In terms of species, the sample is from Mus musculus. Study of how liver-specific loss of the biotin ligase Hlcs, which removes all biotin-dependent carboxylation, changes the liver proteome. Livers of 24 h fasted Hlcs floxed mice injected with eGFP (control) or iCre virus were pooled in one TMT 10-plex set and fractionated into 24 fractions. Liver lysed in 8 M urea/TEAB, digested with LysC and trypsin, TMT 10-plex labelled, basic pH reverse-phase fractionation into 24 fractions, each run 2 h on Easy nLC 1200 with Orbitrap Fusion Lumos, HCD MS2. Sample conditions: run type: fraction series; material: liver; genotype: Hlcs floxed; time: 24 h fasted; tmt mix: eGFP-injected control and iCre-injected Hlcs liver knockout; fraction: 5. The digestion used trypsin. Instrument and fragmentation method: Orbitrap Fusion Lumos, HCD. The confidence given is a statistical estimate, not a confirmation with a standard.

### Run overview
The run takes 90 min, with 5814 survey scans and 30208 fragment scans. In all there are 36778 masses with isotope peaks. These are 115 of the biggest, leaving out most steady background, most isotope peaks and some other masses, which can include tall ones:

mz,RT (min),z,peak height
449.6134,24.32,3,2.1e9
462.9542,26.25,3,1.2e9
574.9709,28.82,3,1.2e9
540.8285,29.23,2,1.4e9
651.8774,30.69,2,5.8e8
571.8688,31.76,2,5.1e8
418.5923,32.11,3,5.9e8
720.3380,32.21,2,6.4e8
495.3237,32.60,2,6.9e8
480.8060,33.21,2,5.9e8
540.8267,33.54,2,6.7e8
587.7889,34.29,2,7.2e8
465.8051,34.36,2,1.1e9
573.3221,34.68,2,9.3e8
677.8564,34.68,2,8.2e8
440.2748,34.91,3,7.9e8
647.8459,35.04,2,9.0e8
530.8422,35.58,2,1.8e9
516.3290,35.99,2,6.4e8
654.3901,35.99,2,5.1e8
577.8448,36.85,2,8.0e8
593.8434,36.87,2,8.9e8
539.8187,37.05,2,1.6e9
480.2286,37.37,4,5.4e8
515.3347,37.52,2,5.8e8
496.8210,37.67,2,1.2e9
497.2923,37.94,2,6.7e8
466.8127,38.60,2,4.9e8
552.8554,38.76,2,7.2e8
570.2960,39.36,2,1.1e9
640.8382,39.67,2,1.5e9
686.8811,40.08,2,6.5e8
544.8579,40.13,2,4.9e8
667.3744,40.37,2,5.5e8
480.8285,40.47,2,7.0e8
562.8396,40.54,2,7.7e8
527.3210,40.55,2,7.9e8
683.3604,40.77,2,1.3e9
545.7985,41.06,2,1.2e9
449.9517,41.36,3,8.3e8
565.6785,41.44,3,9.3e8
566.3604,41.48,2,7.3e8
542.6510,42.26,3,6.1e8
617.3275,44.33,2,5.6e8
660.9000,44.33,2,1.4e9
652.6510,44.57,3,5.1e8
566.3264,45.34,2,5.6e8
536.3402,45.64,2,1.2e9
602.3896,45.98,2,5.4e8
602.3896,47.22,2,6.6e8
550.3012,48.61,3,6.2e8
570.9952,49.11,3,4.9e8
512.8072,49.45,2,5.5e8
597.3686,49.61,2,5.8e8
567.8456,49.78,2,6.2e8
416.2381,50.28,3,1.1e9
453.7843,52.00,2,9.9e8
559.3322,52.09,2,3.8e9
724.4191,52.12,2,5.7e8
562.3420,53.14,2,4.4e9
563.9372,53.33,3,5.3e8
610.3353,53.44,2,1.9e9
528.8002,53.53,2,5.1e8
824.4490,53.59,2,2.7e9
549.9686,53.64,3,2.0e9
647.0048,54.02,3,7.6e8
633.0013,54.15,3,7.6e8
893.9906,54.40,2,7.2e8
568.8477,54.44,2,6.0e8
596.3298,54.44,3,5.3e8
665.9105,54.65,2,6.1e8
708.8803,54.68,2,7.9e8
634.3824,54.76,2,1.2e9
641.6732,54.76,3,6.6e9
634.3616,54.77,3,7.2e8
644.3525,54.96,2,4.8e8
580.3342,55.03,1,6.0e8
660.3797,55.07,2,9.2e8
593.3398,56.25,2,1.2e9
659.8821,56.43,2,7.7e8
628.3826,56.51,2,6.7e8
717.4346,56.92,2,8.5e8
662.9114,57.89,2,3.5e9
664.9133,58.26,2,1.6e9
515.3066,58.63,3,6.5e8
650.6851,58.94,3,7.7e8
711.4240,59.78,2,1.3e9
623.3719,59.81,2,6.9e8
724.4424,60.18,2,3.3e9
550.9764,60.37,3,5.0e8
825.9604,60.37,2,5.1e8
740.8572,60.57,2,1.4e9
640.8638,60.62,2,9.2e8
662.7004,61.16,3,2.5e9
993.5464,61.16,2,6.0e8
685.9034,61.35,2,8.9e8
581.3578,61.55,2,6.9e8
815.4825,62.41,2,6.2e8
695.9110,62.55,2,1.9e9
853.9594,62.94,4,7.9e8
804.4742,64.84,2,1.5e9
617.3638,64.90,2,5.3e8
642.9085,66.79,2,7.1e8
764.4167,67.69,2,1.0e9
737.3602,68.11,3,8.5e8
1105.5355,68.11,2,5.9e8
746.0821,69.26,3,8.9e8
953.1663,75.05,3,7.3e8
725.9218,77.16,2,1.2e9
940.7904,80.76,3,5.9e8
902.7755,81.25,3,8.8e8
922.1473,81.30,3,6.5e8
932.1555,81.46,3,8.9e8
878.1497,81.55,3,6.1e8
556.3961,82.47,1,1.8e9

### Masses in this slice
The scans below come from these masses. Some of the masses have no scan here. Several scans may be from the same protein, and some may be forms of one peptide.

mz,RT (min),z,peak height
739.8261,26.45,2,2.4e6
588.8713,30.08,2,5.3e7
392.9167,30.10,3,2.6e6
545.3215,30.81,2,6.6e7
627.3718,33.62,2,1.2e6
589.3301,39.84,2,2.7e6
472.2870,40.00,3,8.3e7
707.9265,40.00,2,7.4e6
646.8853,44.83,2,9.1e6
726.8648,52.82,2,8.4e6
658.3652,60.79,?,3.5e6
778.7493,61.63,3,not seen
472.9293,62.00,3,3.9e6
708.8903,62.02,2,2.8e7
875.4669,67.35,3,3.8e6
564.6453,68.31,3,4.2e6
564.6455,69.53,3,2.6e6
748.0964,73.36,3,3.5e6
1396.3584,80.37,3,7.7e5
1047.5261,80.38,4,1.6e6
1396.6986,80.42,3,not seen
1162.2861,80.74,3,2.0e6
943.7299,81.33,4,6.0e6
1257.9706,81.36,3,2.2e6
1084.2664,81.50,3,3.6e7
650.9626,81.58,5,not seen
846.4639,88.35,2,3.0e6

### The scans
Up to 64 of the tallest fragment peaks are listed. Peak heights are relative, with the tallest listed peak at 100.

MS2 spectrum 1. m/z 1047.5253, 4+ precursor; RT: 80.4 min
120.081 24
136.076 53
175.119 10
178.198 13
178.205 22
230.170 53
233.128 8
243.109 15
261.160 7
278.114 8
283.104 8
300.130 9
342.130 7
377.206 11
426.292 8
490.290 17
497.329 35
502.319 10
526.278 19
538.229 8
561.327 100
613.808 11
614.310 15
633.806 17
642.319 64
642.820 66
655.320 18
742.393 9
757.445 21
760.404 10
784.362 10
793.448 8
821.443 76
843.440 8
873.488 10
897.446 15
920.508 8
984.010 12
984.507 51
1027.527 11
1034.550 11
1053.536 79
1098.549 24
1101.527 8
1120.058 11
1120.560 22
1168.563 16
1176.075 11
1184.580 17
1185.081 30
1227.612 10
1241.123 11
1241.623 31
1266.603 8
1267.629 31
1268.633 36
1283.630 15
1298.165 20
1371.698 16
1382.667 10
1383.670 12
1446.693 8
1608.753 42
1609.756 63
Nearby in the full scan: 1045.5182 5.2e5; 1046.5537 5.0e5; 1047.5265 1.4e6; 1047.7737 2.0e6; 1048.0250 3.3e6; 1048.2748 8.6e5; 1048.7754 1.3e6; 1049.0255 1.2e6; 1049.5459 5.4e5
Possible sequences:
1. [TMT6plex]-M[Oxidation]LAPYYNQGYFLIEEGSK[TMT6plex]PEDVDGVLEEFGFR - 0.99
Source protein: Peroxisomal bifunctional enzyme (Ehhadh, Q9DBM2)
Identified fragments:
* 120.081 = immonium F
* 136.076 = immonium Y
* 175.119 = y(1)
* 230.170 = tag ion
* 243.109 = internal NQ
* 261.160 = internal FL
* 278.114 = internal YN
* 300.130 = internal NQG
* 342.130 = internal PED
* 377.206 = b(1)
* 426.292 = b(2)-CH4SO
* 490.290 = b(2)
* 497.329 = b(3)-CH4SO
* 502.319 = internal GSK[TMT6plex]
* 526.278 = y(4)
* 538.229 = internal PYYN
* 561.327 = b(3)
* 655.320 = y(5)
* 757.445 = b(5)-CH4SO
* 784.362 = y(6)
* 793.448 = a(5)
* 821.443 = b(5)
* 897.446 = y(7)
* 920.508 = b(6)-CH4SO
* 984.507 = b(6)
* 1034.550 = b(7)-CH4SO
* 1053.536 = y(9)
* 1098.549 = b(7)
* 1120.058 = y(18) 2+
* 1120.560 = y(18) 2+ iso1
* 1168.563 = y(10)
* 1176.075 = y(19)-NH3 2+
* 1184.580 = y(19) 2+
* 1185.081 = y(19) 2+ iso1
* 1241.123 = y(20) 2+
* 1241.623 = y(20) 2+ iso1
* 1266.603 = b(9)-NH3
* 1267.629 = y(11)
* 1268.633 = y(11) iso1
* 1283.630 = b(9)
* 1382.667 = y(12)
* 1383.670 = y(12) iso1
* 1446.693 = b(10)
* 1608.753 = y(14)
* 1609.756 = y(14) iso1

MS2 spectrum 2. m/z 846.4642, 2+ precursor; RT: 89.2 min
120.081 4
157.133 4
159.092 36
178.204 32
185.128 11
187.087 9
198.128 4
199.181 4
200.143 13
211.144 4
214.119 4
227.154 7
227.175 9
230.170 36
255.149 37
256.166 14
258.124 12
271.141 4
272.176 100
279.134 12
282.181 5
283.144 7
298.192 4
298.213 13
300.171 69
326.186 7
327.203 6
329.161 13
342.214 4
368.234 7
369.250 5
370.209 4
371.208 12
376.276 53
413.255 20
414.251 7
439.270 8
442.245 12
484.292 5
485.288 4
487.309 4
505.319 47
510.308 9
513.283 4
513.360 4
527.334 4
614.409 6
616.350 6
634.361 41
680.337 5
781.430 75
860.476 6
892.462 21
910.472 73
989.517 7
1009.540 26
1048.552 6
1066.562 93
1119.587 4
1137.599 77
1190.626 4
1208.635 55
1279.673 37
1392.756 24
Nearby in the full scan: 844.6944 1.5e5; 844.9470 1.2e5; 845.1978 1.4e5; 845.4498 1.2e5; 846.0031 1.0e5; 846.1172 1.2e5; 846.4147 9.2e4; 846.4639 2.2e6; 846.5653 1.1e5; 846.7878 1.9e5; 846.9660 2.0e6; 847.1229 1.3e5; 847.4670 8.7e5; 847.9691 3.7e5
Possible sequences:
1. WLLAAAGVEFEEK[TMT6plex] - 0.99
Source protein: Glutathione S-transferase A3 (Gsta3, P30115) (or a close relative)
Identified fragments:
* 120.081 = immonium F
* 157.133 = internal LA-CO
* 159.092 = immonium W
* 185.128 = internal LA
* 199.181 = internal LL-CO
* 214.119 = internal AAA
* 227.175 = internal LL
* 230.170 = tag ion
* 256.166 = internal LAA
* 271.141 = internal AAAG
* 272.176 = a(2)
* 298.213 = internal LLA
* 300.171 = b(2)
* 327.203 = internal LAAA
* 369.250 = internal LLAA
* 376.276 = y(1)
* 413.255 = b(3)
* 484.292 = b(4)
* 487.309 = y(2)-H2O
* 505.319 = y(2)
* 616.350 = y(3)-H2O
* 634.361 = y(3)
* 781.430 = y(4)
* 892.462 = y(5)-H2O
* 910.472 = y(5)
* 1009.540 = y(6)
* 1048.552 = y(7)-H2O
* 1066.562 = y(7)
* 1119.587 = y(8)-H2O
* 1137.599 = y(8)
* 1190.626 = y(9)-H2O
* 1208.635 = y(9)
* 1279.673 = y(10)
* 1392.756 = y(11)

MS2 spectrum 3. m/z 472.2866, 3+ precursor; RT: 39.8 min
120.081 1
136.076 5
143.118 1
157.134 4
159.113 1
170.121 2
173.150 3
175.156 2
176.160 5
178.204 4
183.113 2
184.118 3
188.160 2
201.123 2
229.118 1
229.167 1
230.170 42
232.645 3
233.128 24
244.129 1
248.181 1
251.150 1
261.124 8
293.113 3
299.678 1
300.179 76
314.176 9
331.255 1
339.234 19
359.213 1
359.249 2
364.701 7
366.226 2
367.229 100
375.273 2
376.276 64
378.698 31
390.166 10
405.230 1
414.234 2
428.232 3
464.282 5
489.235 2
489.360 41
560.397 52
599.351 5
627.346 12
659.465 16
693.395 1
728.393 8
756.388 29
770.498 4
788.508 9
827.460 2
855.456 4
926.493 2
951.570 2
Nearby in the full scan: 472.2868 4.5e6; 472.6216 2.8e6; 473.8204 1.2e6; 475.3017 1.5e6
Possible sequences:
1. [TMT6plex]-HPYEVAIK[TMT6plex] - 0.99
Source protein: Peroxisomal bifunctional enzyme (Ehhadh, Q9DBM2)
Identified fragments:
* 136.076 = immonium Y
* 184.118 = b(1) 2+
* 201.123 = internal EV-CO
* 229.118 = internal EV
* 230.170 = tag ion
* 232.645 = b(2) 2+
* 233.128 = internal PY-CO
* 261.124 = internal PY
* 293.113 = internal YE
* 314.176 = b(3) 2+
* 339.234 = a(1)
* 359.249 = y(1)-NH3
* 367.229 = b(1)
* 376.276 = y(1)
* 378.698 = b(4) 2+
* 390.166 = internal PYE
* 428.232 = b(5) 2+
* 464.282 = b(2)
* 489.235 = internal PYEV
* 489.360 = y(2)
* 560.397 = y(3)
* 599.351 = a(3)
* 627.346 = b(3)
* 659.465 = y(4)
* 728.393 = a(4)
* 756.388 = b(4)
* 770.498 = y(5)-H2O
* 788.508 = y(5)
* 827.460 = a(5)
* 855.456 = b(5)
* 926.493 = b(6)
* 951.570 = y(6)

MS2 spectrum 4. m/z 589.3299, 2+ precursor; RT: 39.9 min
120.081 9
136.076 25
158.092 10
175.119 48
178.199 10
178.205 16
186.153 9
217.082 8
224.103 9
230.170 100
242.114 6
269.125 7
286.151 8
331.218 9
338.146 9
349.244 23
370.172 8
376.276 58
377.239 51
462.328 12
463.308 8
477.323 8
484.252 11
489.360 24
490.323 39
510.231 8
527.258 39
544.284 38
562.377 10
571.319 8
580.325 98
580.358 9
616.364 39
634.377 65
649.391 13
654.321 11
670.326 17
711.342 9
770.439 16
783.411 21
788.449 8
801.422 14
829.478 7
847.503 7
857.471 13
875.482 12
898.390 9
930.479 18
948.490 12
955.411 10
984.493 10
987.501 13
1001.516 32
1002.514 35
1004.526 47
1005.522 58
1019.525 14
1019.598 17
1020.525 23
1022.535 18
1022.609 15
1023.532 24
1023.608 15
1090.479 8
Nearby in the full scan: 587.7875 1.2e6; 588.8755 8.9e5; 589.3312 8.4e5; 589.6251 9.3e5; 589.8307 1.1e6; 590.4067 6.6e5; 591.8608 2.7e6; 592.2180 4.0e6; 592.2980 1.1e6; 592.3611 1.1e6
Possible sequences: no confident match

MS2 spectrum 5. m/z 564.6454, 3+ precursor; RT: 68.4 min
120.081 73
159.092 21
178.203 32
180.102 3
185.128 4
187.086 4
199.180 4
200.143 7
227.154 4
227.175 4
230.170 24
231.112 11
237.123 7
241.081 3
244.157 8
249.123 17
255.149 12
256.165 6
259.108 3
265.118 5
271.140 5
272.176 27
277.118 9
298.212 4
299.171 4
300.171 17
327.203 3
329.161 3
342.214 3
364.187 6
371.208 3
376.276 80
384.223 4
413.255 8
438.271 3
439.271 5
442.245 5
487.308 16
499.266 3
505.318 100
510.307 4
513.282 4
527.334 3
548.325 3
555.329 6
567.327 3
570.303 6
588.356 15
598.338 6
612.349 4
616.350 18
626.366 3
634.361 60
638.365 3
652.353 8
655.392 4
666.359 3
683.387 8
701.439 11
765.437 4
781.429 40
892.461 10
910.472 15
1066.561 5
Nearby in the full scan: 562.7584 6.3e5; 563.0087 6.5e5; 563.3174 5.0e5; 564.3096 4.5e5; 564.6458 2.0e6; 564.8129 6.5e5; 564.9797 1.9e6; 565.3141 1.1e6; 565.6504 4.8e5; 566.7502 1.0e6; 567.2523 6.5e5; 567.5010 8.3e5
Same neutral mass as scan 2, in a different charge state, but 21 min earlier. The peaks in common include that scan's b(2), b(3), y(1), y(2), y(3), y(4), y(5) and y(7).
Possible sequences:
1. WLLAAAGVEFEEK[TMT6plex] - 0.99
Source protein: Glutathione S-transferase A3 (Gsta3, P30115) (or a close relative)
Identified fragments:
* 120.081 = immonium F
* 159.092 = immonium W
* 185.128 = internal LA
* 199.180 = internal LL-CO
* 227.175 = internal LL
* 230.170 = tag ion
* 244.157 = y(2)-H2O 2+
* 249.123 = internal EF-CO
* 256.165 = internal LAA
* 259.108 = internal EF-H2O
* 271.140 = internal AAAG
* 272.176 = a(2)
* 277.118 = internal EF
* 298.212 = internal LLA
* 299.171 = internal AAGV
* 300.171 = b(2)
* 327.203 = internal LAAA
* 376.276 = y(1)
* 413.255 = b(3)
* 487.308 = y(2)-H2O
* 505.318 = y(2)
* 527.334 = a(5)
* 555.329 = b(5)
* 616.350 = y(3)-H2O
* 626.366 = b(6)
* 634.361 = y(3)
* 655.392 = a(7)
* 683.387 = b(7)
* 781.429 = y(4)
* 892.461 = y(5)-H2O
* 910.472 = y(5)
* 1066.561 = y(7)

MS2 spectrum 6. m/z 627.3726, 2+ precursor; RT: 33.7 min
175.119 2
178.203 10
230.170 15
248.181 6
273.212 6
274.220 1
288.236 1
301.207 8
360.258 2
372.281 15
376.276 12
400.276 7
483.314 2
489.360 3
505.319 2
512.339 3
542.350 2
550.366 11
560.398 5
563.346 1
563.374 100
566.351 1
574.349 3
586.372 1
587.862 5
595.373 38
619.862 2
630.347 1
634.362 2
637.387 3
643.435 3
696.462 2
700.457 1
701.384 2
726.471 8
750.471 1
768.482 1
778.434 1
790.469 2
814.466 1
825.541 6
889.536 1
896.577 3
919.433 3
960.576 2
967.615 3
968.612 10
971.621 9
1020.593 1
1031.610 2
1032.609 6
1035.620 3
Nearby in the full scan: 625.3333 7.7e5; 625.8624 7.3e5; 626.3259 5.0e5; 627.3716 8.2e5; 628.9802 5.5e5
Possible sequences:
1. [TMT6plex]-AVM[Oxidation]M[Oxidation]AIK[TMT6plex] - 0.98
Source protein: Isoleucine--tRNA ligase, cytoplasmic (Iars1, Q8BU30)
Identified fragments:
* 230.170 = tag ion
* 273.212 = a(1)
* 301.207 = b(1)
* 372.281 = a(2)
* 376.276 = y(1)
* 400.276 = b(2)
* 483.314 = b(3)-CH4SO
* 489.360 = y(2)
* 560.398 = y(3)
* 595.373 = parent-CH4SO 2+
* 630.347 = b(4)-CH4SO
* 643.435 = y(4)-CH4SO
* 701.384 = b(5)-CH4SO
* 790.469 = y(5)-CH4SO
* 814.466 = b(6)-CH4SO
* 889.536 = y(6)-CH4SO

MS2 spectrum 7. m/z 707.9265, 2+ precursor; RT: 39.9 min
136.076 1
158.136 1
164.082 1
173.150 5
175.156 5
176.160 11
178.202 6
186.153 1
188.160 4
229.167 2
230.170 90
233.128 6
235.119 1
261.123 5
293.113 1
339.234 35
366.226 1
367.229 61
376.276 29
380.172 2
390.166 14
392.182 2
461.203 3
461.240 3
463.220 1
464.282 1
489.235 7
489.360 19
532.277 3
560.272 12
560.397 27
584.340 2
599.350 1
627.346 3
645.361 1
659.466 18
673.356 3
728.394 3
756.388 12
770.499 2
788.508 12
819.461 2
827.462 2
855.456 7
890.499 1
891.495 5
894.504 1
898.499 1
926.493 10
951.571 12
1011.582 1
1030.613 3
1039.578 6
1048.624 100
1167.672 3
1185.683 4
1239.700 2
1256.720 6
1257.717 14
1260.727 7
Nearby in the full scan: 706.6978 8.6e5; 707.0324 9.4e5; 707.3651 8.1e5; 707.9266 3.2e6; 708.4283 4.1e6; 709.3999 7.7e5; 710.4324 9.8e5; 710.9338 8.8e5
The same neutral mass as scan 3, in a different charge state and at about the same time. The peaks in common include that scan's b(5), b(6), y(1), y(2), y(3), y(4), y(5) and y(6).
Possible sequences:
1. [TMT6plex]-HPYEVAIK[TMT6plex] - 0.99
Source protein: Peroxisomal bifunctional enzyme (Ehhadh, Q9DBM2)
Identified fragments:
* 136.076 = immonium Y
* 230.170 = tag ion
* 233.128 = internal PY-CO
* 261.123 = internal PY
* 293.113 = internal YE
* 339.234 = a(1)
* 367.229 = b(1)
* 376.276 = y(1)
* 390.166 = internal PYE
* 392.182 = internal YEV
* 463.220 = internal YEVA
* 464.282 = b(2)
* 489.235 = internal PYEV
* 489.360 = y(2)
* 560.272 = internal PYEVA
* 560.397 = y(3)
* 599.350 = a(3)
* 627.346 = b(3)
* 659.466 = y(4)
* 673.356 = internal PYEVAI
* 728.394 = a(4)
* 756.388 = b(4)
* 770.499 = y(5)-H2O
* 788.508 = y(5)
* 827.462 = a(5)
* 855.456 = b(5)
* 898.499 = a(6)
* 926.493 = b(6)
* 951.571 = y(6)
* 1011.582 = a(7)
* 1030.613 = y(7)-H2O
* 1039.578 = b(7)
* 1048.624 = y(7)

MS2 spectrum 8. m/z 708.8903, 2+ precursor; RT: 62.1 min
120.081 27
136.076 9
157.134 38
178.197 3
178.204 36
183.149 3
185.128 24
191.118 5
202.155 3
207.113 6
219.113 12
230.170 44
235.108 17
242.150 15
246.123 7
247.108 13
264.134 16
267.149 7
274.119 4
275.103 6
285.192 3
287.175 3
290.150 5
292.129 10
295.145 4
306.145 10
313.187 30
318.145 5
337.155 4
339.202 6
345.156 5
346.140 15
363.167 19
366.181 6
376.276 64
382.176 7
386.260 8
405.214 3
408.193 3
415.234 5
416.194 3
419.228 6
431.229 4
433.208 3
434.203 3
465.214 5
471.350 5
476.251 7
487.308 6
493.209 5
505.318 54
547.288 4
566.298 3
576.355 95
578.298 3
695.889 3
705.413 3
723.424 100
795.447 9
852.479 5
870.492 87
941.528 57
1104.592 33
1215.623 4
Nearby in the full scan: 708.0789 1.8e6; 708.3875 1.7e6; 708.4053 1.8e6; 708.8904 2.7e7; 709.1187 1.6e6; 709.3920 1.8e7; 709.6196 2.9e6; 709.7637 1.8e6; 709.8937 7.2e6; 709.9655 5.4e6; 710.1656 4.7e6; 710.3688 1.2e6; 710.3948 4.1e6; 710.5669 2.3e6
Possible sequences:
1. ALQYAFFAEK[TMT6plex] - 0.99
Source protein: Peroxisomal bifunctional enzyme (Ehhadh, Q9DBM2)
Identified fragments:
* 120.081 = immonium F
* 136.076 = immonium Y
* 157.134 = a(2)
* 185.128 = b(2)
* 191.118 = internal AF-CO
* 207.113 = internal YA-CO
* 219.113 = internal AF
* 230.170 = tag ion
* 235.108 = internal YA
* 242.150 = internal LQ
* 264.134 = internal QY-CO
* 267.149 = internal FF-CO
* 285.192 = a(3)
* 292.129 = internal QY
* 295.145 = internal FF
* 313.187 = b(3)
* 363.167 = internal QYA
* 366.181 = internal AFF
* 376.276 = y(1)
* 382.176 = internal YAF
* 405.214 = internal LQY
* 476.251 = b(4)
* 487.308 = y(2)-H2O
* 505.318 = y(2)
* 547.288 = b(5)
* 576.355 = y(3)
* 705.413 = y(4)-H2O
* 723.424 = y(4)
* 852.479 = y(5)-H2O
* 870.492 = y(5)
* 941.528 = y(6)
* 1104.592 = y(7)
* 1215.623 = y(8)-NH3

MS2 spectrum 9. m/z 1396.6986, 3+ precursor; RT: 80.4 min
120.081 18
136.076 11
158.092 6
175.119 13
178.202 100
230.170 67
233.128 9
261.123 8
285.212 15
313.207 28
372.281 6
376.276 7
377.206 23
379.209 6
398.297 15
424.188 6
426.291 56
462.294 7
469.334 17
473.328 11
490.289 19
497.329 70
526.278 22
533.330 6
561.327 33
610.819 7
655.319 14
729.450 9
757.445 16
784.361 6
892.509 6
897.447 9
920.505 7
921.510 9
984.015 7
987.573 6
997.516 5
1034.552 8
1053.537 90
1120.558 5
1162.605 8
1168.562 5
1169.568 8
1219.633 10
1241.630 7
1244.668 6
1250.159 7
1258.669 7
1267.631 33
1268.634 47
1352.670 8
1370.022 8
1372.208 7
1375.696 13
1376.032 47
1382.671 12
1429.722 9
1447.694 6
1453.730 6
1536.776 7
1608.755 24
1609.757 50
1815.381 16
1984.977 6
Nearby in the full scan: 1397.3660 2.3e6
Possible sequences:
1. [TMT6plex]-M[Oxidation]LAPYYNQGYFLIEEGSK[TMT6plex]PEDVDGVLEEFGFR at M+1 - 0.85
Source protein: Peroxisomal bifunctional enzyme (Ehhadh, Q9DBM2)
Identified fragments:
* 120.081 = immonium F
* 136.076 = immonium Y
* 158.092 = y(1)-NH3
* 175.119 = y(1)
* 230.170 = tag ion
* 377.206 = b(1)
* 379.209 = y(3)
* 424.188 = internal PYY
* 426.291 = b(2)-CH4SO
* 462.294 = a(2)
* 490.289 = b(2)
* 497.329 = b(3)-CH4SO
* 526.278 = y(4)
* 533.330 = a(3)
* 561.327 = b(3)
* 655.319 = y(5)
* 757.445 = b(5)-CH4SO
* 784.361 = y(6)
* 897.447 = y(7)
* 920.505 = b(6)-CH4SO
* 921.510 = b(6)-CH4SO iso1
* 1034.552 = b(7)-CH4SO
* 1053.537 = y(9)
* 1162.605 = b(8)-CH4SO
* 1168.562 = y(10)
* 1169.568 = y(10) iso1
* 1219.633 = b(9)-CH4SO
* 1267.631 = y(11)
* 1268.634 = y(11) iso1
* 1608.755 = y(14)
* 1609.757 = y(14) iso1

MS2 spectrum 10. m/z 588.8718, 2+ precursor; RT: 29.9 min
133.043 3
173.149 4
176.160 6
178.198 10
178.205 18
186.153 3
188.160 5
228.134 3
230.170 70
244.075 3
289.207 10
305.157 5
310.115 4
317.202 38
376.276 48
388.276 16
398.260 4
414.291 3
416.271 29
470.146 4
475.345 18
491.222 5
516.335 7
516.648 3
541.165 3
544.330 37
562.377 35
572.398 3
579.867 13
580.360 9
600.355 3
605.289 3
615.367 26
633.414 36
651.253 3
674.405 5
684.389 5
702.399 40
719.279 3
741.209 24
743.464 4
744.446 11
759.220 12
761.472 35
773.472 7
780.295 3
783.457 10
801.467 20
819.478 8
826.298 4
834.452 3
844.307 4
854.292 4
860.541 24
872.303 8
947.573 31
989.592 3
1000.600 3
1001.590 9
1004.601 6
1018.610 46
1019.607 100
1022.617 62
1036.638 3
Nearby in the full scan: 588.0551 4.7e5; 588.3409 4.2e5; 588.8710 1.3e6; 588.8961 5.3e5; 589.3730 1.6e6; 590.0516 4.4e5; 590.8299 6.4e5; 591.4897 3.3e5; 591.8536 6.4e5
Possible sequences:
1. [TMT6plex]-SVQASVK[TMT6plex] - 0.99
Source protein: Peroxisomal bifunctional enzyme (Ehhadh, Q9DBM2)
Identified fragments:
* 228.134 = internal VQ
* 230.170 = tag ion
* 289.207 = a(1)
* 317.202 = b(1)
* 376.276 = y(1)
* 388.276 = a(2)
* 398.260 = b(2)-H2O
* 416.271 = b(2)
* 475.345 = y(2)
* 516.335 = a(3)
* 544.330 = b(3)
* 562.377 = y(3)
* 579.867 = parent-H2O 2+
* 580.360 = parent-NH3 2+
* 615.367 = b(4)
* 633.414 = y(4)
* 674.405 = a(5)
* 684.389 = b(5)-H2O
* 702.399 = b(5)
* 743.464 = y(5)-H2O
* 744.446 = y(5)-NH3
* 761.472 = y(5)
* 773.472 = a(6)
* 783.457 = b(6)-H2O
* 801.467 = b(6)
* 860.541 = y(6)

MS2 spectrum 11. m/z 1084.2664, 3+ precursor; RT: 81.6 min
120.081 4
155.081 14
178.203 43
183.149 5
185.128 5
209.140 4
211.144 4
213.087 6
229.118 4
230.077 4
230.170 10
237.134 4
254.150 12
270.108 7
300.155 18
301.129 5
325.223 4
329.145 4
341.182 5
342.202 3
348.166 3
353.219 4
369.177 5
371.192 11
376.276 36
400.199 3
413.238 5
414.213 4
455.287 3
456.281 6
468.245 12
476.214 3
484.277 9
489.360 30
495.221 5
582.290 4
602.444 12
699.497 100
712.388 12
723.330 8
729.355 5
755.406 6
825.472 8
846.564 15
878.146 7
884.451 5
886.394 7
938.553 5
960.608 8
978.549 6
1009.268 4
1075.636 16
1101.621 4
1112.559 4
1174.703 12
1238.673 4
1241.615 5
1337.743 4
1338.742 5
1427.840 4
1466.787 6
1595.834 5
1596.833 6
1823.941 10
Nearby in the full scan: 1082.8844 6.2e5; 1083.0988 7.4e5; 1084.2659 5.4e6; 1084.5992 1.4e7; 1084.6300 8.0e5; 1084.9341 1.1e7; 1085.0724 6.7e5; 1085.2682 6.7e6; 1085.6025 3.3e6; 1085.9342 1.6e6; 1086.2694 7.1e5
Possible sequences:
1. ADIALVELLYHVEELDPGVVDNFPLLK[TMT6plex] - 0.99
Source protein: Glutathione S-transferase A3 (Gsta3, P30115)
Identified fragments:
* 120.081 = immonium F
* 155.081 = internal PG
* 183.149 = internal PL-CO
* 185.128 = internal IA
* 209.140 = internal HV-CO
* 211.144 = internal PL
* 213.087 = internal DP
* 229.118 = internal DI
* 230.077 = internal DN
* 230.170 = tag ion
* 237.134 = internal HV
* 254.150 = internal PGV
* 270.108 = internal DPG
* 300.155 = b(3)
* 301.129 = internal YH
* 329.145 = internal VDN
* 342.202 = internal LVE
* 353.219 = internal PGVV
* 369.177 = internal DPGV
* 371.192 = b(4)
* 376.276 = y(1)
* 400.199 = internal YHV
* 413.238 = internal DIAL
* 414.213 = internal LYH
* 455.287 = internal LVEL
* 456.281 = a(5)
* 468.245 = internal PGVVD
* 476.214 = internal VDNF
* 484.277 = b(5)
* 489.360 = y(2)
* 495.221 = internal HVEE
* 582.290 = internal PGVVDN
* 602.444 = y(3)
* 699.497 = y(4)
* 712.388 = b(7)
* 825.472 = b(8)
* 846.564 = y(5)
* 938.553 = b(9)
* 960.608 = y(6)
* 1075.636 = y(7)
* 1101.621 = b(10)
* 1174.703 = y(8)
* 1238.673 = b(11)
* 1337.743 = b(12)
* 1338.742 = b(12) iso1
* 1427.840 = y(11)
* 1466.787 = b(13)
* 1595.834 = b(14)
* 1596.833 = b(14) iso1
* 1823.941 = b(16)

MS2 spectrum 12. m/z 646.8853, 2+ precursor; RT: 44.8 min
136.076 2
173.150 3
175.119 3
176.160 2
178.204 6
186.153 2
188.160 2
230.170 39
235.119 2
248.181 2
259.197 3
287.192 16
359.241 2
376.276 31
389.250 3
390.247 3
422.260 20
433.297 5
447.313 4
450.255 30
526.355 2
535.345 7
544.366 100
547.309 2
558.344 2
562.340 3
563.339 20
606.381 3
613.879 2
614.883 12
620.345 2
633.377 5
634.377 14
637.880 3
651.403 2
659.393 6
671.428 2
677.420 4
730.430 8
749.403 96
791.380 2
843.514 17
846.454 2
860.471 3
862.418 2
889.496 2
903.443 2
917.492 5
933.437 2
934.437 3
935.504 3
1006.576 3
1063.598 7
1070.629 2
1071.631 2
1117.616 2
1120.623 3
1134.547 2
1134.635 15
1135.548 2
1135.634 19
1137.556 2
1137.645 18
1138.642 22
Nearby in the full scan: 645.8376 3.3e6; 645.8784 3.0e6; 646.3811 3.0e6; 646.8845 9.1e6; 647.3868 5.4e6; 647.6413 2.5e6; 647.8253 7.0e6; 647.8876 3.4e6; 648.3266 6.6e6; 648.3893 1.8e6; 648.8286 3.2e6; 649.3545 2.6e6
Possible sequences:
1. [TMT6plex]-GYLADPAK[TMT6plex] - 0.99
Source protein: Large ribosomal subunit protein uL15m (Mrpl15, Q9CPR5)
Identified fragments:
* 136.076 = immonium Y
* 230.170 = tag ion
* 259.197 = a(1)
* 287.192 = b(1)
* 376.276 = y(1)
* 422.260 = y(6) 2+
* 447.313 = y(2)
* 450.255 = b(2)
* 526.355 = y(3)-H2O
* 535.345 = a(3)
* 544.366 = y(3)
* 563.339 = b(3)
* 606.381 = a(4)
* 634.377 = b(4)
* 637.880 = parent-H2O 2+
* 659.393 = y(4)
* 730.430 = y(5)
* 749.403 = b(5)
* 843.514 = y(6)
* 846.454 = b(6)
* 889.496 = a(7)
* 917.492 = b(7)
* 1006.576 = y(7)

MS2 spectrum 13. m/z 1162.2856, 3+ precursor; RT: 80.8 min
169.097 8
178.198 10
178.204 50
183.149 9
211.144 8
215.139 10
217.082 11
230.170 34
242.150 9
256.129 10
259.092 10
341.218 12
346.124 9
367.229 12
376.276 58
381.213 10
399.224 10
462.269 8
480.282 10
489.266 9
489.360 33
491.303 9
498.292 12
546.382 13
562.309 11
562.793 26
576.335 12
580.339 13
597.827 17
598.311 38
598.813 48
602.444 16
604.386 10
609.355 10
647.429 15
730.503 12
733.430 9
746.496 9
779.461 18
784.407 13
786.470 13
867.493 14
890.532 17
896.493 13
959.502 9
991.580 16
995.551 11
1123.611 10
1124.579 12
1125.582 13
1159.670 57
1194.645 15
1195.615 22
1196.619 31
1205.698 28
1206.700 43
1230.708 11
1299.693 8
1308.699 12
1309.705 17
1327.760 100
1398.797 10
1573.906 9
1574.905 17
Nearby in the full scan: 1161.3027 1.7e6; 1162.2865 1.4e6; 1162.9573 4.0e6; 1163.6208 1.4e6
Possible sequences:
1. ELVGVLQQLGFDISEEEVTAPAPATC[Carbamidomethyl]QILK[TMT6plex] - 0.90
Source protein: Phospholysine phosphohistidine inorganic pyrophosphate phosphatase (Lhpp, Q9D7I5)
Identified fragments:
* 215.139 = a(2)
* 230.170 = tag ion
* 341.218 = internal VLQ
* 346.124 = internal SEE
* 376.276 = y(1)
* 381.213 = b(4)-H2O
* 399.224 = b(4)
* 480.282 = b(5)-H2O
* 489.360 = y(2)
* 498.292 = b(5)
* 580.339 = y(8) 2+
* 602.444 = y(3)
* 730.503 = y(4)
* 867.493 = b(8)
* 890.532 = y(5)
* 991.580 = y(6)
* 1159.670 = y(8)
* 1230.708 = y(9)
* 1299.693 = b(12)
* 1327.760 = y(10)
* 1398.797 = y(11)

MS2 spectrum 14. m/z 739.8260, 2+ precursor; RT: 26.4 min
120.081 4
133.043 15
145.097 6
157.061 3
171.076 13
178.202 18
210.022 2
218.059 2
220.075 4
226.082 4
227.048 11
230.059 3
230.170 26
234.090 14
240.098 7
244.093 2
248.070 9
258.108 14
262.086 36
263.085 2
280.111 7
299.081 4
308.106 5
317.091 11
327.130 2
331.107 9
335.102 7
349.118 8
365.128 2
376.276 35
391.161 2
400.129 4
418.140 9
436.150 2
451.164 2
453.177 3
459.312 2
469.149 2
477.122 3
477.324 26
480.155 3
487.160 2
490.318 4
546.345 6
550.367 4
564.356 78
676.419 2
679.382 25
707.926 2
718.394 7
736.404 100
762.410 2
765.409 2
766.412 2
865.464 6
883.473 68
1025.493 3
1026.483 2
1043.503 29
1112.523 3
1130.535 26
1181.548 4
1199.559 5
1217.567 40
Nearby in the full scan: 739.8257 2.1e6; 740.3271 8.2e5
Possible sequences: unidentified

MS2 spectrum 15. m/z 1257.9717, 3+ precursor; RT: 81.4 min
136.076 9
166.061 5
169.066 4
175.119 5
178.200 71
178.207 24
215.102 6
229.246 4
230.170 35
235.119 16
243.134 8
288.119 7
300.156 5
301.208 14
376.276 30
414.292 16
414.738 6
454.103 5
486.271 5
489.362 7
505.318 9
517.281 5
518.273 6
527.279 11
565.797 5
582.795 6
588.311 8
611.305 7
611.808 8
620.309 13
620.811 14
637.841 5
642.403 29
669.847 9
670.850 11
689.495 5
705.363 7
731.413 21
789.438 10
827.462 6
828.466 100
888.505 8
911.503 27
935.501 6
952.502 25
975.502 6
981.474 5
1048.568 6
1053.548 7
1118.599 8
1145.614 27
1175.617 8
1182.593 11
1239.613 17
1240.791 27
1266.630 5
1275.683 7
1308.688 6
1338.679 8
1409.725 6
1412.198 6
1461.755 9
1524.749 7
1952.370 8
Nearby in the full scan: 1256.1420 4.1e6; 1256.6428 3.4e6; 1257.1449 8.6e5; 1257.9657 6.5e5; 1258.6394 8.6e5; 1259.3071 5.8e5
Possible sequences:
1. [TMT6plex]-AIIDM[Oxidation]YTEGVADLEIMILYYPHM[Oxidation]PPEEK[TMT6plex] - 0.95
2. [TMT6plex]-AIIDM[Oxidation]YTEGVADLEIM[Oxidation]ILYYPHMPPEEK[TMT6plex] - 0.05
Source protein: Glutathione S-transferase A3 (Gsta3, P30115)
Identified fragments (top candidate):
* 136.076 = immonium Y
* 230.170 = tag ion
* 235.119 = internal PH
* 243.134 = internal LE
* 288.119 = internal TEG
* 300.156 = internal ADL
* 301.208 = b(1)
* 376.276 = y(1)
* 414.292 = b(2)
* 414.738 = y(5) 2+
* 505.318 = y(2)
* 642.403 = b(4)
* 731.413 = y(4)
* 789.438 = b(5)
* 828.466 = y(5)
* 888.505 = b(6)-CH4SO
* 911.503 = y(6)-CH4SO
* 952.502 = b(6)
* 975.502 = y(6)
* 1048.568 = y(7)-CH4SO
* 1053.548 = b(7)
* 1118.599 = b(8)-CH4SO
* 1145.614 = y(8)-CH4SO
* 1175.617 = b(9)-CH4SO
* 1182.593 = b(8)
* 1239.613 = b(9)
* 1308.688 = y(9)-CH4SO
* 1338.679 = b(10)
* 1409.725 = b(11)
* 1524.749 = b(12)

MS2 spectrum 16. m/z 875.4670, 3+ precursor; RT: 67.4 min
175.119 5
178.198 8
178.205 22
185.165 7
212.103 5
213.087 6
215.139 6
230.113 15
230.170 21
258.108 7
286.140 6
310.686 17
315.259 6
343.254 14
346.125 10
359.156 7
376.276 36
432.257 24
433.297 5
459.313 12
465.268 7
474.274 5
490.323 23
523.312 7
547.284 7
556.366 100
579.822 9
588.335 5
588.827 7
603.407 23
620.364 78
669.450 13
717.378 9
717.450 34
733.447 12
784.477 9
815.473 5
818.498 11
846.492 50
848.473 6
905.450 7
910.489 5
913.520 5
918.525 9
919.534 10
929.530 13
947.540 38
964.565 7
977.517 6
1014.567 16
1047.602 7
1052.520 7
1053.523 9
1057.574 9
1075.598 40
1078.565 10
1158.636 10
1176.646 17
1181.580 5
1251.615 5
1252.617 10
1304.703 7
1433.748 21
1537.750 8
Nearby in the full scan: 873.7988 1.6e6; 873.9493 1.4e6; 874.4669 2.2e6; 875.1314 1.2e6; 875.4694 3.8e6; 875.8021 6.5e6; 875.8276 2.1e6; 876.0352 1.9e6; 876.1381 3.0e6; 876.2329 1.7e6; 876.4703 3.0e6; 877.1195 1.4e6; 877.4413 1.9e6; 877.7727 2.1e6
Possible sequences:
1. [TMT6plex]-LFLNETQTQEITEDIPM[Oxidation]K[TMT6plex] - 0.99
Source protein: Isoleucine--tRNA ligase, cytoplasmic (Iars1, Q8BU30)
Identified fragments:
* 212.103 = internal TQ-H2O
* 215.139 = internal IT
* 230.113 = internal TQ
* 230.170 = tag ion
* 258.108 = internal QE
* 310.686 = y(3) 2+
* 315.259 = a(1)
* 343.254 = b(1)
* 346.125 = internal TED
* 359.156 = internal ETQ
* 376.276 = y(1)
* 459.313 = y(2)-CH4SO
* 490.323 = b(2)
* 523.312 = y(2)
* 556.366 = y(3)-CH4SO
* 603.407 = b(3)
* 620.364 = y(3)
* 669.450 = y(4)-CH4SO
* 717.450 = b(4)
* 733.447 = y(4)
* 784.477 = y(5)-CH4SO
* 818.498 = a(5)
* 846.492 = b(5)
* 848.473 = y(5)
* 913.520 = y(6)-CH4SO
* 929.530 = b(6)-H2O
* 947.540 = b(6)
* 977.517 = y(6)
* 1014.567 = y(7)-CH4SO
* 1047.602 = a(7)
* 1075.598 = b(7)
* 1078.565 = y(7)
* 1158.636 = b(8)-H2O
* 1176.646 = b(8)
* 1304.703 = b(9)
* 1433.748 = b(10)

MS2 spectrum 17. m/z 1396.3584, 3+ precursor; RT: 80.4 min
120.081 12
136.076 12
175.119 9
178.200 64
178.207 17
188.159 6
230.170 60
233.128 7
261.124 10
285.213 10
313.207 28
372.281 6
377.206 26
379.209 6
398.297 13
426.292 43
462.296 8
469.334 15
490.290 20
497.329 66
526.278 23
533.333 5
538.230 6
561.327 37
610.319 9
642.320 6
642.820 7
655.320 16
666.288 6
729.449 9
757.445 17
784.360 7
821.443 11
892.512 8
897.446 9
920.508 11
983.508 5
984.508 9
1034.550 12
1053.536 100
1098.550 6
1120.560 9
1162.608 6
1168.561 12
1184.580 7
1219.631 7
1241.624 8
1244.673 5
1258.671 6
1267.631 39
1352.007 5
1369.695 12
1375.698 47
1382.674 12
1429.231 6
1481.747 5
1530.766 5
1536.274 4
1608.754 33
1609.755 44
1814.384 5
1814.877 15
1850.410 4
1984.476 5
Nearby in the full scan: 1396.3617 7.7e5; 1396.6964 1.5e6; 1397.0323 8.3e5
Same neutral mass as scan 1, at another charge and at about the same time. Recurring here: scan 1's y(5), y(6), y(7), y(9), y(10), y(11), y(14) and y(19) 2+.
Possible sequences:
1. [TMT6plex]-M[Oxidation]LAPYYNQGYFLIEEGSK[TMT6plex]PEDVDGVLEEFGFR - 0.99
Source protein: Peroxisomal bifunctional enzyme (Ehhadh, Q9DBM2)
Identified fragments:
* 120.081 = immonium F
* 136.076 = immonium Y
* 175.119 = y(1)
* 230.170 = tag ion
* 233.128 = internal PY-CO
* 261.124 = internal PY
* 377.206 = b(1)
* 379.209 = y(3)
* 426.292 = b(2)-CH4SO
* 462.296 = a(2)
* 490.290 = b(2)
* 497.329 = b(3)-CH4SO
* 526.278 = y(4)
* 533.333 = a(3)
* 538.230 = internal PYYN
* 561.327 = b(3)
* 655.320 = y(5)
* 666.288 = internal PYYNQ
* 757.445 = b(5)-CH4SO
* 784.360 = y(6)
* 821.443 = b(5)
* 897.446 = y(7)
* 920.508 = b(6)-CH4SO
* 983.508 = y(15) 2+
* 984.508 = b(6)
* 1034.550 = b(7)-CH4SO
* 1053.536 = y(9)
* 1098.550 = b(7)
* 1162.608 = b(8)-CH4SO
* 1168.561 = y(10)
* 1184.580 = y(19) 2+
* 1219.631 = b(9)-CH4SO
* 1267.631 = y(11)
* 1536.274 = y(25)-H2O 2+
* 1608.754 = y(14)
* 1609.755 = y(14) iso1

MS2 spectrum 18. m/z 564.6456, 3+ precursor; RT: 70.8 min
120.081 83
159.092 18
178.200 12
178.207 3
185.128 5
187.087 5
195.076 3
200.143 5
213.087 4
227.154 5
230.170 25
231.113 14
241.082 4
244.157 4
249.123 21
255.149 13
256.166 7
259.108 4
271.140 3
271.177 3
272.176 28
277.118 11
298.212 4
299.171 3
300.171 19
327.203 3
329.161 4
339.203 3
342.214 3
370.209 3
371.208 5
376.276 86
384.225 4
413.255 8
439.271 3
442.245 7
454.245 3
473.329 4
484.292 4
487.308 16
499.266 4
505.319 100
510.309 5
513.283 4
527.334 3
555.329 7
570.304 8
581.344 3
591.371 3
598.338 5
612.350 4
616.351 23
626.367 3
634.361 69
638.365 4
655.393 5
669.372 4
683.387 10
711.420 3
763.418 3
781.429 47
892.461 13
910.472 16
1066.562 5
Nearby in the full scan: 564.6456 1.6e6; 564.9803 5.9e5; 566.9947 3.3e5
The same precursor as scan 5, but 2 min later. Shared peaks include scan 5's b(6), b(7), y(1), y(2), y(3), y(4), y(5) and y(7).
Possible sequences:
1. WLLAAAGVEFEEK[TMT6plex] - 0.99
Source protein: Glutathione S-transferase A3 (Gsta3, P30115) (or a close relative)
Identified fragments:
* 120.081 = immonium F
* 159.092 = immonium W
* 185.128 = internal LA
* 230.170 = tag ion
* 244.157 = y(2)-H2O 2+
* 249.123 = internal EF-CO
* 256.166 = internal LAA
* 259.108 = internal EF-H2O
* 271.140 = internal AAAG
* 272.176 = a(2)
* 277.118 = internal EF
* 298.212 = internal LLA
* 299.171 = internal AAGV
* 300.171 = b(2)
* 327.203 = internal LAAA
* 376.276 = y(1)
* 413.255 = b(3)
* 484.292 = b(4)
* 487.308 = y(2)-H2O
* 505.319 = y(2)
* 527.334 = a(5)
* 555.329 = b(5)
* 616.351 = y(3)-H2O
* 626.367 = b(6)
* 634.361 = y(3)
* 655.393 = a(7)
* 683.387 = b(7)
* 763.418 = y(4)-H2O
* 781.429 = y(4)
* 892.461 = y(5)-H2O
* 910.472 = y(5)
* 1066.562 = y(7)

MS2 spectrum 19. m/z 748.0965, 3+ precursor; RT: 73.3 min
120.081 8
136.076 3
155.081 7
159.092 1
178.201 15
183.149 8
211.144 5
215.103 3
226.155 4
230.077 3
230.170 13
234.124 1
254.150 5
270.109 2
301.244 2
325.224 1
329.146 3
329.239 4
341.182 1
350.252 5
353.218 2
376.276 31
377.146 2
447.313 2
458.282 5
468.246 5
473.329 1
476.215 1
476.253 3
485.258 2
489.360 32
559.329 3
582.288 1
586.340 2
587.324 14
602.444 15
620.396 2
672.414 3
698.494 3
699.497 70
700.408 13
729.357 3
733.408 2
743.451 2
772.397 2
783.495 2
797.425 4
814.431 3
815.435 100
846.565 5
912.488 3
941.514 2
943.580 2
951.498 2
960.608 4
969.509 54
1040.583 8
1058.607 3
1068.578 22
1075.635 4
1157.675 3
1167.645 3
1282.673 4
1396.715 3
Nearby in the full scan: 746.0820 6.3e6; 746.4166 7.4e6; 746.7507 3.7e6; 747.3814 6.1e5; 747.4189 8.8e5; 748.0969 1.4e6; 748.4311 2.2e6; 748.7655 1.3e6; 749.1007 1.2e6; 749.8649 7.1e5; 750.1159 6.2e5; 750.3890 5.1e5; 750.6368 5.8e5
Compared with scan 11, the neutral mass is about 1008.51 Da lighter. Shared peaks include scan 11's y(1), y(2), y(3), y(4), y(5), y(6) and y(7). Shifted by that mass: scan 11's b(12) to 329.239 (b(1) here), b(13) to 458.282 (b(2) here), b(14) to 587.324 (b(3) here), b(16) to 815.435 (b(5) here).
Possible sequences:
1. [TMT6plex]-VEELDPGVVDNFPLLK[TMT6plex] - 0.99
Source protein: Glutathione S-transferase A3 (Gsta3, P30115)
Identified fragments:
* 120.081 = immonium F
* 155.081 = internal PG
* 183.149 = internal PL-CO
* 211.144 = internal PL
* 215.103 = internal VD
* 230.077 = internal DN
* 230.170 = tag ion
* 254.150 = internal PGV
* 270.109 = internal DPG
* 301.244 = a(1)
* 329.146 = internal VDN
* 329.239 = b(1)
* 350.252 = y(4) 2+
* 353.218 = internal PGVV
* 376.276 = y(1)
* 377.146 = internal DNF
* 458.282 = b(2)
* 468.246 = internal PGVVD
* 476.215 = internal VDNF
* 489.360 = y(2)
* 559.329 = a(3)
* 582.288 = internal PGVVDN
* 587.324 = b(3)
* 602.444 = y(3)
* 672.414 = a(4)
* 699.497 = y(4)
* 700.408 = b(4)
* 797.425 = b(5)-H2O
* 815.435 = b(5)
* 846.565 = y(5)
* 912.488 = b(6)
* 941.514 = a(7)
* 943.580 = y(6)-NH3
* 951.498 = b(7)-H2O
* 960.608 = y(6)
* 969.509 = b(7)
* 1040.583 = a(8)
* 1058.607 = y(7)-NH3
* 1068.578 = b(8)
* 1075.635 = y(7)
* 1157.675 = y(8)-NH3
* 1167.645 = b(9)
* 1282.673 = b(10)
* 1396.715 = b(11)

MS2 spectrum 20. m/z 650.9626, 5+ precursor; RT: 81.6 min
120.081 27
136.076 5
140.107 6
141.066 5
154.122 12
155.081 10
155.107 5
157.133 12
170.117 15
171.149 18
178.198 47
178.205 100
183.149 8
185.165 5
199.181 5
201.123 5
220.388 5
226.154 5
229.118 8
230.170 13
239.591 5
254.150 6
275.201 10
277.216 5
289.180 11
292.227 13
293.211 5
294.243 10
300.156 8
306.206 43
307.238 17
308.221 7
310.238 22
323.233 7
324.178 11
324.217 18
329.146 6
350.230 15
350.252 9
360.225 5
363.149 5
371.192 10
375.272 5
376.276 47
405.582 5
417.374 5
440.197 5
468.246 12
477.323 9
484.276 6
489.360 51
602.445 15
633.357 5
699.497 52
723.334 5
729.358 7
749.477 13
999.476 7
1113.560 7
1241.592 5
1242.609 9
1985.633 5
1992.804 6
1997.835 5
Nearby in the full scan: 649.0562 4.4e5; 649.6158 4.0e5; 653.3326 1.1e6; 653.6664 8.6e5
Same neutral mass as scan 11, at another charge and at about the same time. The peaks in common include that scan's b(3), b(4), b(5), y(1), y(2), y(3) and y(4).
Possible sequences:
1. ADIALVELLYHVEELDPGVVDNFPLLK[TMT6plex] - 0.90
Source protein: Glutathione S-transferase A3 (Gsta3, P30115)
Identified fragments:
* 120.081 = immonium F
* 136.076 = immonium Y
* 230.170 = tag ion
* 254.150 = internal PGV
* 293.211 = y(3)-NH3 2+
* 300.156 = b(3)
* 329.146 = internal VDN
* 350.252 = y(4) 2+
* 371.192 = b(4)
* 376.276 = y(1)
* 468.246 = internal PGVVD
* 484.276 = b(5)
* 489.360 = y(2)
* 602.445 = y(3)
* 699.497 = y(4)

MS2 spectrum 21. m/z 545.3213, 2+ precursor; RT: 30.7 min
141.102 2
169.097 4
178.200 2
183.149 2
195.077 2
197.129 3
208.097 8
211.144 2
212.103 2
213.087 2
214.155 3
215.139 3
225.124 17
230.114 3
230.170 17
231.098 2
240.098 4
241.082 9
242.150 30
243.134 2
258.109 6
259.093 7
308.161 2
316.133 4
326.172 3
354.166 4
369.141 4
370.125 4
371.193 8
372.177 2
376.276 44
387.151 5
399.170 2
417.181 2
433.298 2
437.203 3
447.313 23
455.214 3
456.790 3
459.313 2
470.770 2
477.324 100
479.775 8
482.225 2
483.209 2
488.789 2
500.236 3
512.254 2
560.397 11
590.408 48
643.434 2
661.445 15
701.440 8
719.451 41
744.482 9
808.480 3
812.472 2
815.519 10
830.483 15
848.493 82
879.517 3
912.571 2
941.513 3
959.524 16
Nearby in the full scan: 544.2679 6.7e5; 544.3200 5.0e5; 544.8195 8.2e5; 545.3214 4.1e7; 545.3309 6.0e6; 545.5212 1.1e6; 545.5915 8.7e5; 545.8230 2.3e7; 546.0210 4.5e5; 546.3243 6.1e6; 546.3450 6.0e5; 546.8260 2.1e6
Possible sequences:
1. LQEEITK[TMT6plex] - 0.95
Source protein: Ubiquitin carboxyl-terminal hydrolase 14 (Usp14, Q9JMA1) (or a close relative)
Identified fragments:
* 197.129 = internal IT-H2O
* 214.155 = a(2)
* 215.139 = internal IT
* 225.124 = b(2)-NH3
* 230.114 = internal QE-CO
* 230.170 = tag ion
* 231.098 = internal EE-CO
* 240.098 = internal QE-H2O
* 241.082 = internal EE-H2O
* 242.150 = b(2)
* 243.134 = internal EI
* 258.109 = internal QE
* 259.093 = internal EE
* 354.166 = b(3)-NH3
* 369.141 = internal QEE-H2O
* 371.193 = b(3)
* 372.177 = internal EEI
* 376.276 = y(1)
* 387.151 = internal QEE
* 459.313 = y(2)-H2O
* 477.324 = y(2)
* 479.775 = y(6)-H2O 2+
* 482.225 = b(4)-H2O
* 483.209 = b(4)-NH3
* 500.236 = b(4)
* 590.408 = y(3)
* 701.440 = y(4)-H2O
* 719.451 = y(4)
* 830.483 = y(5)-H2O
* 848.493 = y(5)
* 959.524 = y(6)-NH3

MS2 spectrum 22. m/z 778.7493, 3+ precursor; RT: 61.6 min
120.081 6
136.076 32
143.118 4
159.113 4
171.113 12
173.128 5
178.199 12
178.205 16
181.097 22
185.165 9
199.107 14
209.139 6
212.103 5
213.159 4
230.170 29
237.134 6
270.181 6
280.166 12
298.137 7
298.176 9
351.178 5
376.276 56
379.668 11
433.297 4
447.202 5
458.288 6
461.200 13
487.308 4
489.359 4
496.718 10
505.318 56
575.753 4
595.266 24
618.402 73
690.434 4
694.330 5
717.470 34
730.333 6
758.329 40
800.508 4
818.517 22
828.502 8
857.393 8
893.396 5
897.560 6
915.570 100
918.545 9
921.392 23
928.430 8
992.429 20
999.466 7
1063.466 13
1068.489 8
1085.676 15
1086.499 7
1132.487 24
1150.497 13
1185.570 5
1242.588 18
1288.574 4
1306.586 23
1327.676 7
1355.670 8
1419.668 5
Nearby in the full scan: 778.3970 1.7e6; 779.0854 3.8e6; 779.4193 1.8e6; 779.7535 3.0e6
Possible sequences:
1. HVGGPM[Oxidation]YYAASVGLPTVLEK[TMT6plex] - 0.95
Source protein: Peroxisomal bifunctional enzyme (Ehhadh, Q9DBM2)
Identified fragments:
* 136.076 = immonium Y
* 143.118 = internal GL-CO
* 171.113 = internal GL
* 181.097 = internal PT-H2O
* 185.165 = internal VL-CO
* 199.107 = internal PT
* 209.139 = a(2)
* 212.103 = internal GGP
* 213.159 = internal VL
* 230.170 = tag ion
* 237.134 = b(2)
* 270.181 = internal VGL
* 280.166 = internal PTV-H2O
* 298.137 = b(6) 2+
* 298.176 = internal PTV
* 351.178 = b(4)
* 376.276 = y(1)
* 379.668 = b(7) 2+
* 458.288 = y(6) 2+
* 461.200 = b(8) 2+
* 487.308 = y(2)-H2O
* 496.718 = b(9) 2+
* 505.318 = y(2)
* 575.753 = b(11) 2+
* 595.266 = b(6)
* 618.402 = y(3)
* 694.330 = b(7)-CH4SO
* 717.470 = y(4)
* 730.333 = a(7)
* 758.329 = b(7)
* 800.508 = y(5)-H2O
* 818.517 = y(5)
* 857.393 = b(8)-CH4SO
* 893.396 = a(8)
* 897.560 = y(6)-H2O
* 915.570 = y(6)
* 921.392 = b(8)
* 928.430 = b(9)-CH4SO
* 992.429 = b(9)
* 999.466 = b(10)-CH4SO
* 1063.466 = b(10)
* 1085.676 = y(8)
* 1086.499 = b(11)-CH4SO
* 1132.487 = b(11)-H2O
* 1150.497 = b(11)
* 1185.570 = b(12)-CH4SO
* 1242.588 = b(13)-CH4SO
* 1288.574 = b(13)-H2O
* 1306.586 = b(13)
* 1355.670 = b(14)-CH4SO
* 1419.668 = b(14)

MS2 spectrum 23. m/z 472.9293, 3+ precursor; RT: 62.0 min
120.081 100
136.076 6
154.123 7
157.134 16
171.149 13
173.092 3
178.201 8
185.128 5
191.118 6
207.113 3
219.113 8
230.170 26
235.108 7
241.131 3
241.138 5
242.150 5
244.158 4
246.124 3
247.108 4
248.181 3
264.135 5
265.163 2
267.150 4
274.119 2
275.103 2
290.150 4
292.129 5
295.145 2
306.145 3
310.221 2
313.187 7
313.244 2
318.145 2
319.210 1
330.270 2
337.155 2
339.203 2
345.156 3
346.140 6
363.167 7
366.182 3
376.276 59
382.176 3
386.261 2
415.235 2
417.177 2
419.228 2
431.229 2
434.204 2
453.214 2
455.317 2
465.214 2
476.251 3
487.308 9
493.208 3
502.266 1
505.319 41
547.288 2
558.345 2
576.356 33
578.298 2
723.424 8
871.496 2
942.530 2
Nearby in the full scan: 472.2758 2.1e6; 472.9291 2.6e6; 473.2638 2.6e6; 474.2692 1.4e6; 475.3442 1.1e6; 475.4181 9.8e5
Same neutral mass as scan 8, in a different charge state and at about the same time. Shared peaks include scan 8's b(2), b(3), b(4), b(5), y(1), y(2), y(3) and y(4).
Possible sequences:
1. ALQYAFFAEK[TMT6plex] - 0.99
Source protein: Peroxisomal bifunctional enzyme (Ehhadh, Q9DBM2)
Identified fragments:
* 120.081 = immonium F
* 136.076 = immonium Y
* 157.134 = a(2)
* 185.128 = b(2)
* 191.118 = internal AF-CO
* 207.113 = internal YA-CO
* 219.113 = internal AF
* 230.170 = tag ion
* 235.108 = internal YA
* 242.150 = internal LQ
* 244.158 = y(2)-H2O 2+
* 264.135 = internal QY-CO
* 267.150 = internal FF-CO
* 292.129 = internal QY
* 295.145 = internal FF
* 313.187 = b(3)
* 363.167 = internal QYA
* 366.182 = internal AFF
* 376.276 = y(1)
* 382.176 = internal YAF
* 476.251 = b(4)
* 487.308 = y(2)-H2O
* 505.319 = y(2)
* 547.288 = b(5)
* 558.345 = y(3)-H2O
* 576.356 = y(3)
* 723.424 = y(4)

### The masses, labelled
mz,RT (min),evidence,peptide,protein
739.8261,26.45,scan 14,not assigned,-
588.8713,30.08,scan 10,[TMT6plex]-SVQASVK[TMT6plex],Ehhadh
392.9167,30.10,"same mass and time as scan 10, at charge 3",[TMT6plex]-SVQASVK[TMT6plex],Ehhadh
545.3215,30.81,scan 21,LQEEITK[TMT6plex],Usp14 (or a close relative)
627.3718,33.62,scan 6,[TMT6plex]-AVM[Oxidation]M[Oxidation]AIK[TMT6plex],Iars1
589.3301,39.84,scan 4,not assigned,-
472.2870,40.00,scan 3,[TMT6plex]-HPYEVAIK[TMT6plex],Ehhadh
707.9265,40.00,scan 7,[TMT6plex]-HPYEVAIK[TMT6plex],Ehhadh
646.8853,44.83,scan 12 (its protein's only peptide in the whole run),[TMT6plex]-GYLADPAK[TMT6plex],Mrpl15 (rests on one peptide)
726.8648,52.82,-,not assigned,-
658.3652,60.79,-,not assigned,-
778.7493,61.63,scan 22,HVGGPM[Oxidation]YYAASVGLPTVLEK[TMT6plex],Ehhadh
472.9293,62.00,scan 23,ALQYAFFAEK[TMT6plex],Ehhadh
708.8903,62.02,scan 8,ALQYAFFAEK[TMT6plex],Ehhadh
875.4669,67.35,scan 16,[TMT6plex]-LFLNETQTQEITEDIPM[Oxidation]K[TMT6plex],Iars1
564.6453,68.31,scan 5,WLLAAAGVEFEEK[TMT6plex],Gsta3 (or a close relative)
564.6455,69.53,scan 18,WLLAAAGVEFEEK[TMT6plex],Gsta3 (or a close relative)
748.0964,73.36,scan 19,[TMT6plex]-VEELDPGVVDNFPLLK[TMT6plex],Gsta3
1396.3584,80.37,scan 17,[TMT6plex]-M[Oxidation]LAPYYNQGYFLIEEGSK[TMT6plex]PEDVDGVLEEFGFR,Ehhadh
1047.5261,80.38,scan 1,[TMT6plex]-M[Oxidation]LAPYYNQGYFLIEEGSK[TMT6plex]PEDVDGVLEEFGFR,Ehhadh
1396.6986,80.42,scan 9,[TMT6plex]-M[Oxidation]LAPYYNQGYFLIEEGSK[TMT6plex]PEDVDGVLEEFGFR at M+1,Ehhadh
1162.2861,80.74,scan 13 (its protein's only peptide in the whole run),ELVGVLQQLGFDISEEEVTAPAPATC[Carbamidomethyl]QILK[TMT6plex],Lhpp (rests on one peptide)
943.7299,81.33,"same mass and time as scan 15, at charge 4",[TMT6plex]-AIIDM[Oxidation]YTEGVADLEIMILYYPHM[Oxidation]PPEEK[TMT6plex] (site uncertain),Gsta3
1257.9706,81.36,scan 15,[TMT6plex]-AIIDM[Oxidation]YTEGVADLEIMILYYPHM[Oxidation]PPEEK[TMT6plex] (site uncertain),Gsta3
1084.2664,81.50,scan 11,ADIALVELLYHVEELDPGVVDNFPLLK[TMT6plex],Gsta3
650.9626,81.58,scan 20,ADIALVELLYHVEELDPGVVDNFPLLK[TMT6plex],Gsta3
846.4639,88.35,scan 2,WLLAAAGVEFEEK[TMT6plex],Gsta3 (or a close relative)

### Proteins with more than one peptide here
- Scans 1, 3, 7, 8, 9, 10, 17, 22 and 23: 5 peptides of Peroxisomal bifunctional enzyme (Ehhadh, Q9DBM2). These scans cover residues 234-248, 265-274, 479-510 and 654-673 of its 718 residues.
- Scans 2, 5, 11, 15, 18, 19 and 20: 4 peptides of Glutathione S-transferase A3 (Gsta3, P30115). These scans cover residues 21-33, 90-117 and 156-182 of its 221 residues. 1 of the peptides could also come from a close relative.
- Scans 6 and 16: 2 peptides of Isoleucine--tRNA ligase, cytoplasmic (Iars1, Q8BU30). These scans cover residues 911-917 and 1227-1244 of its 1262 residues.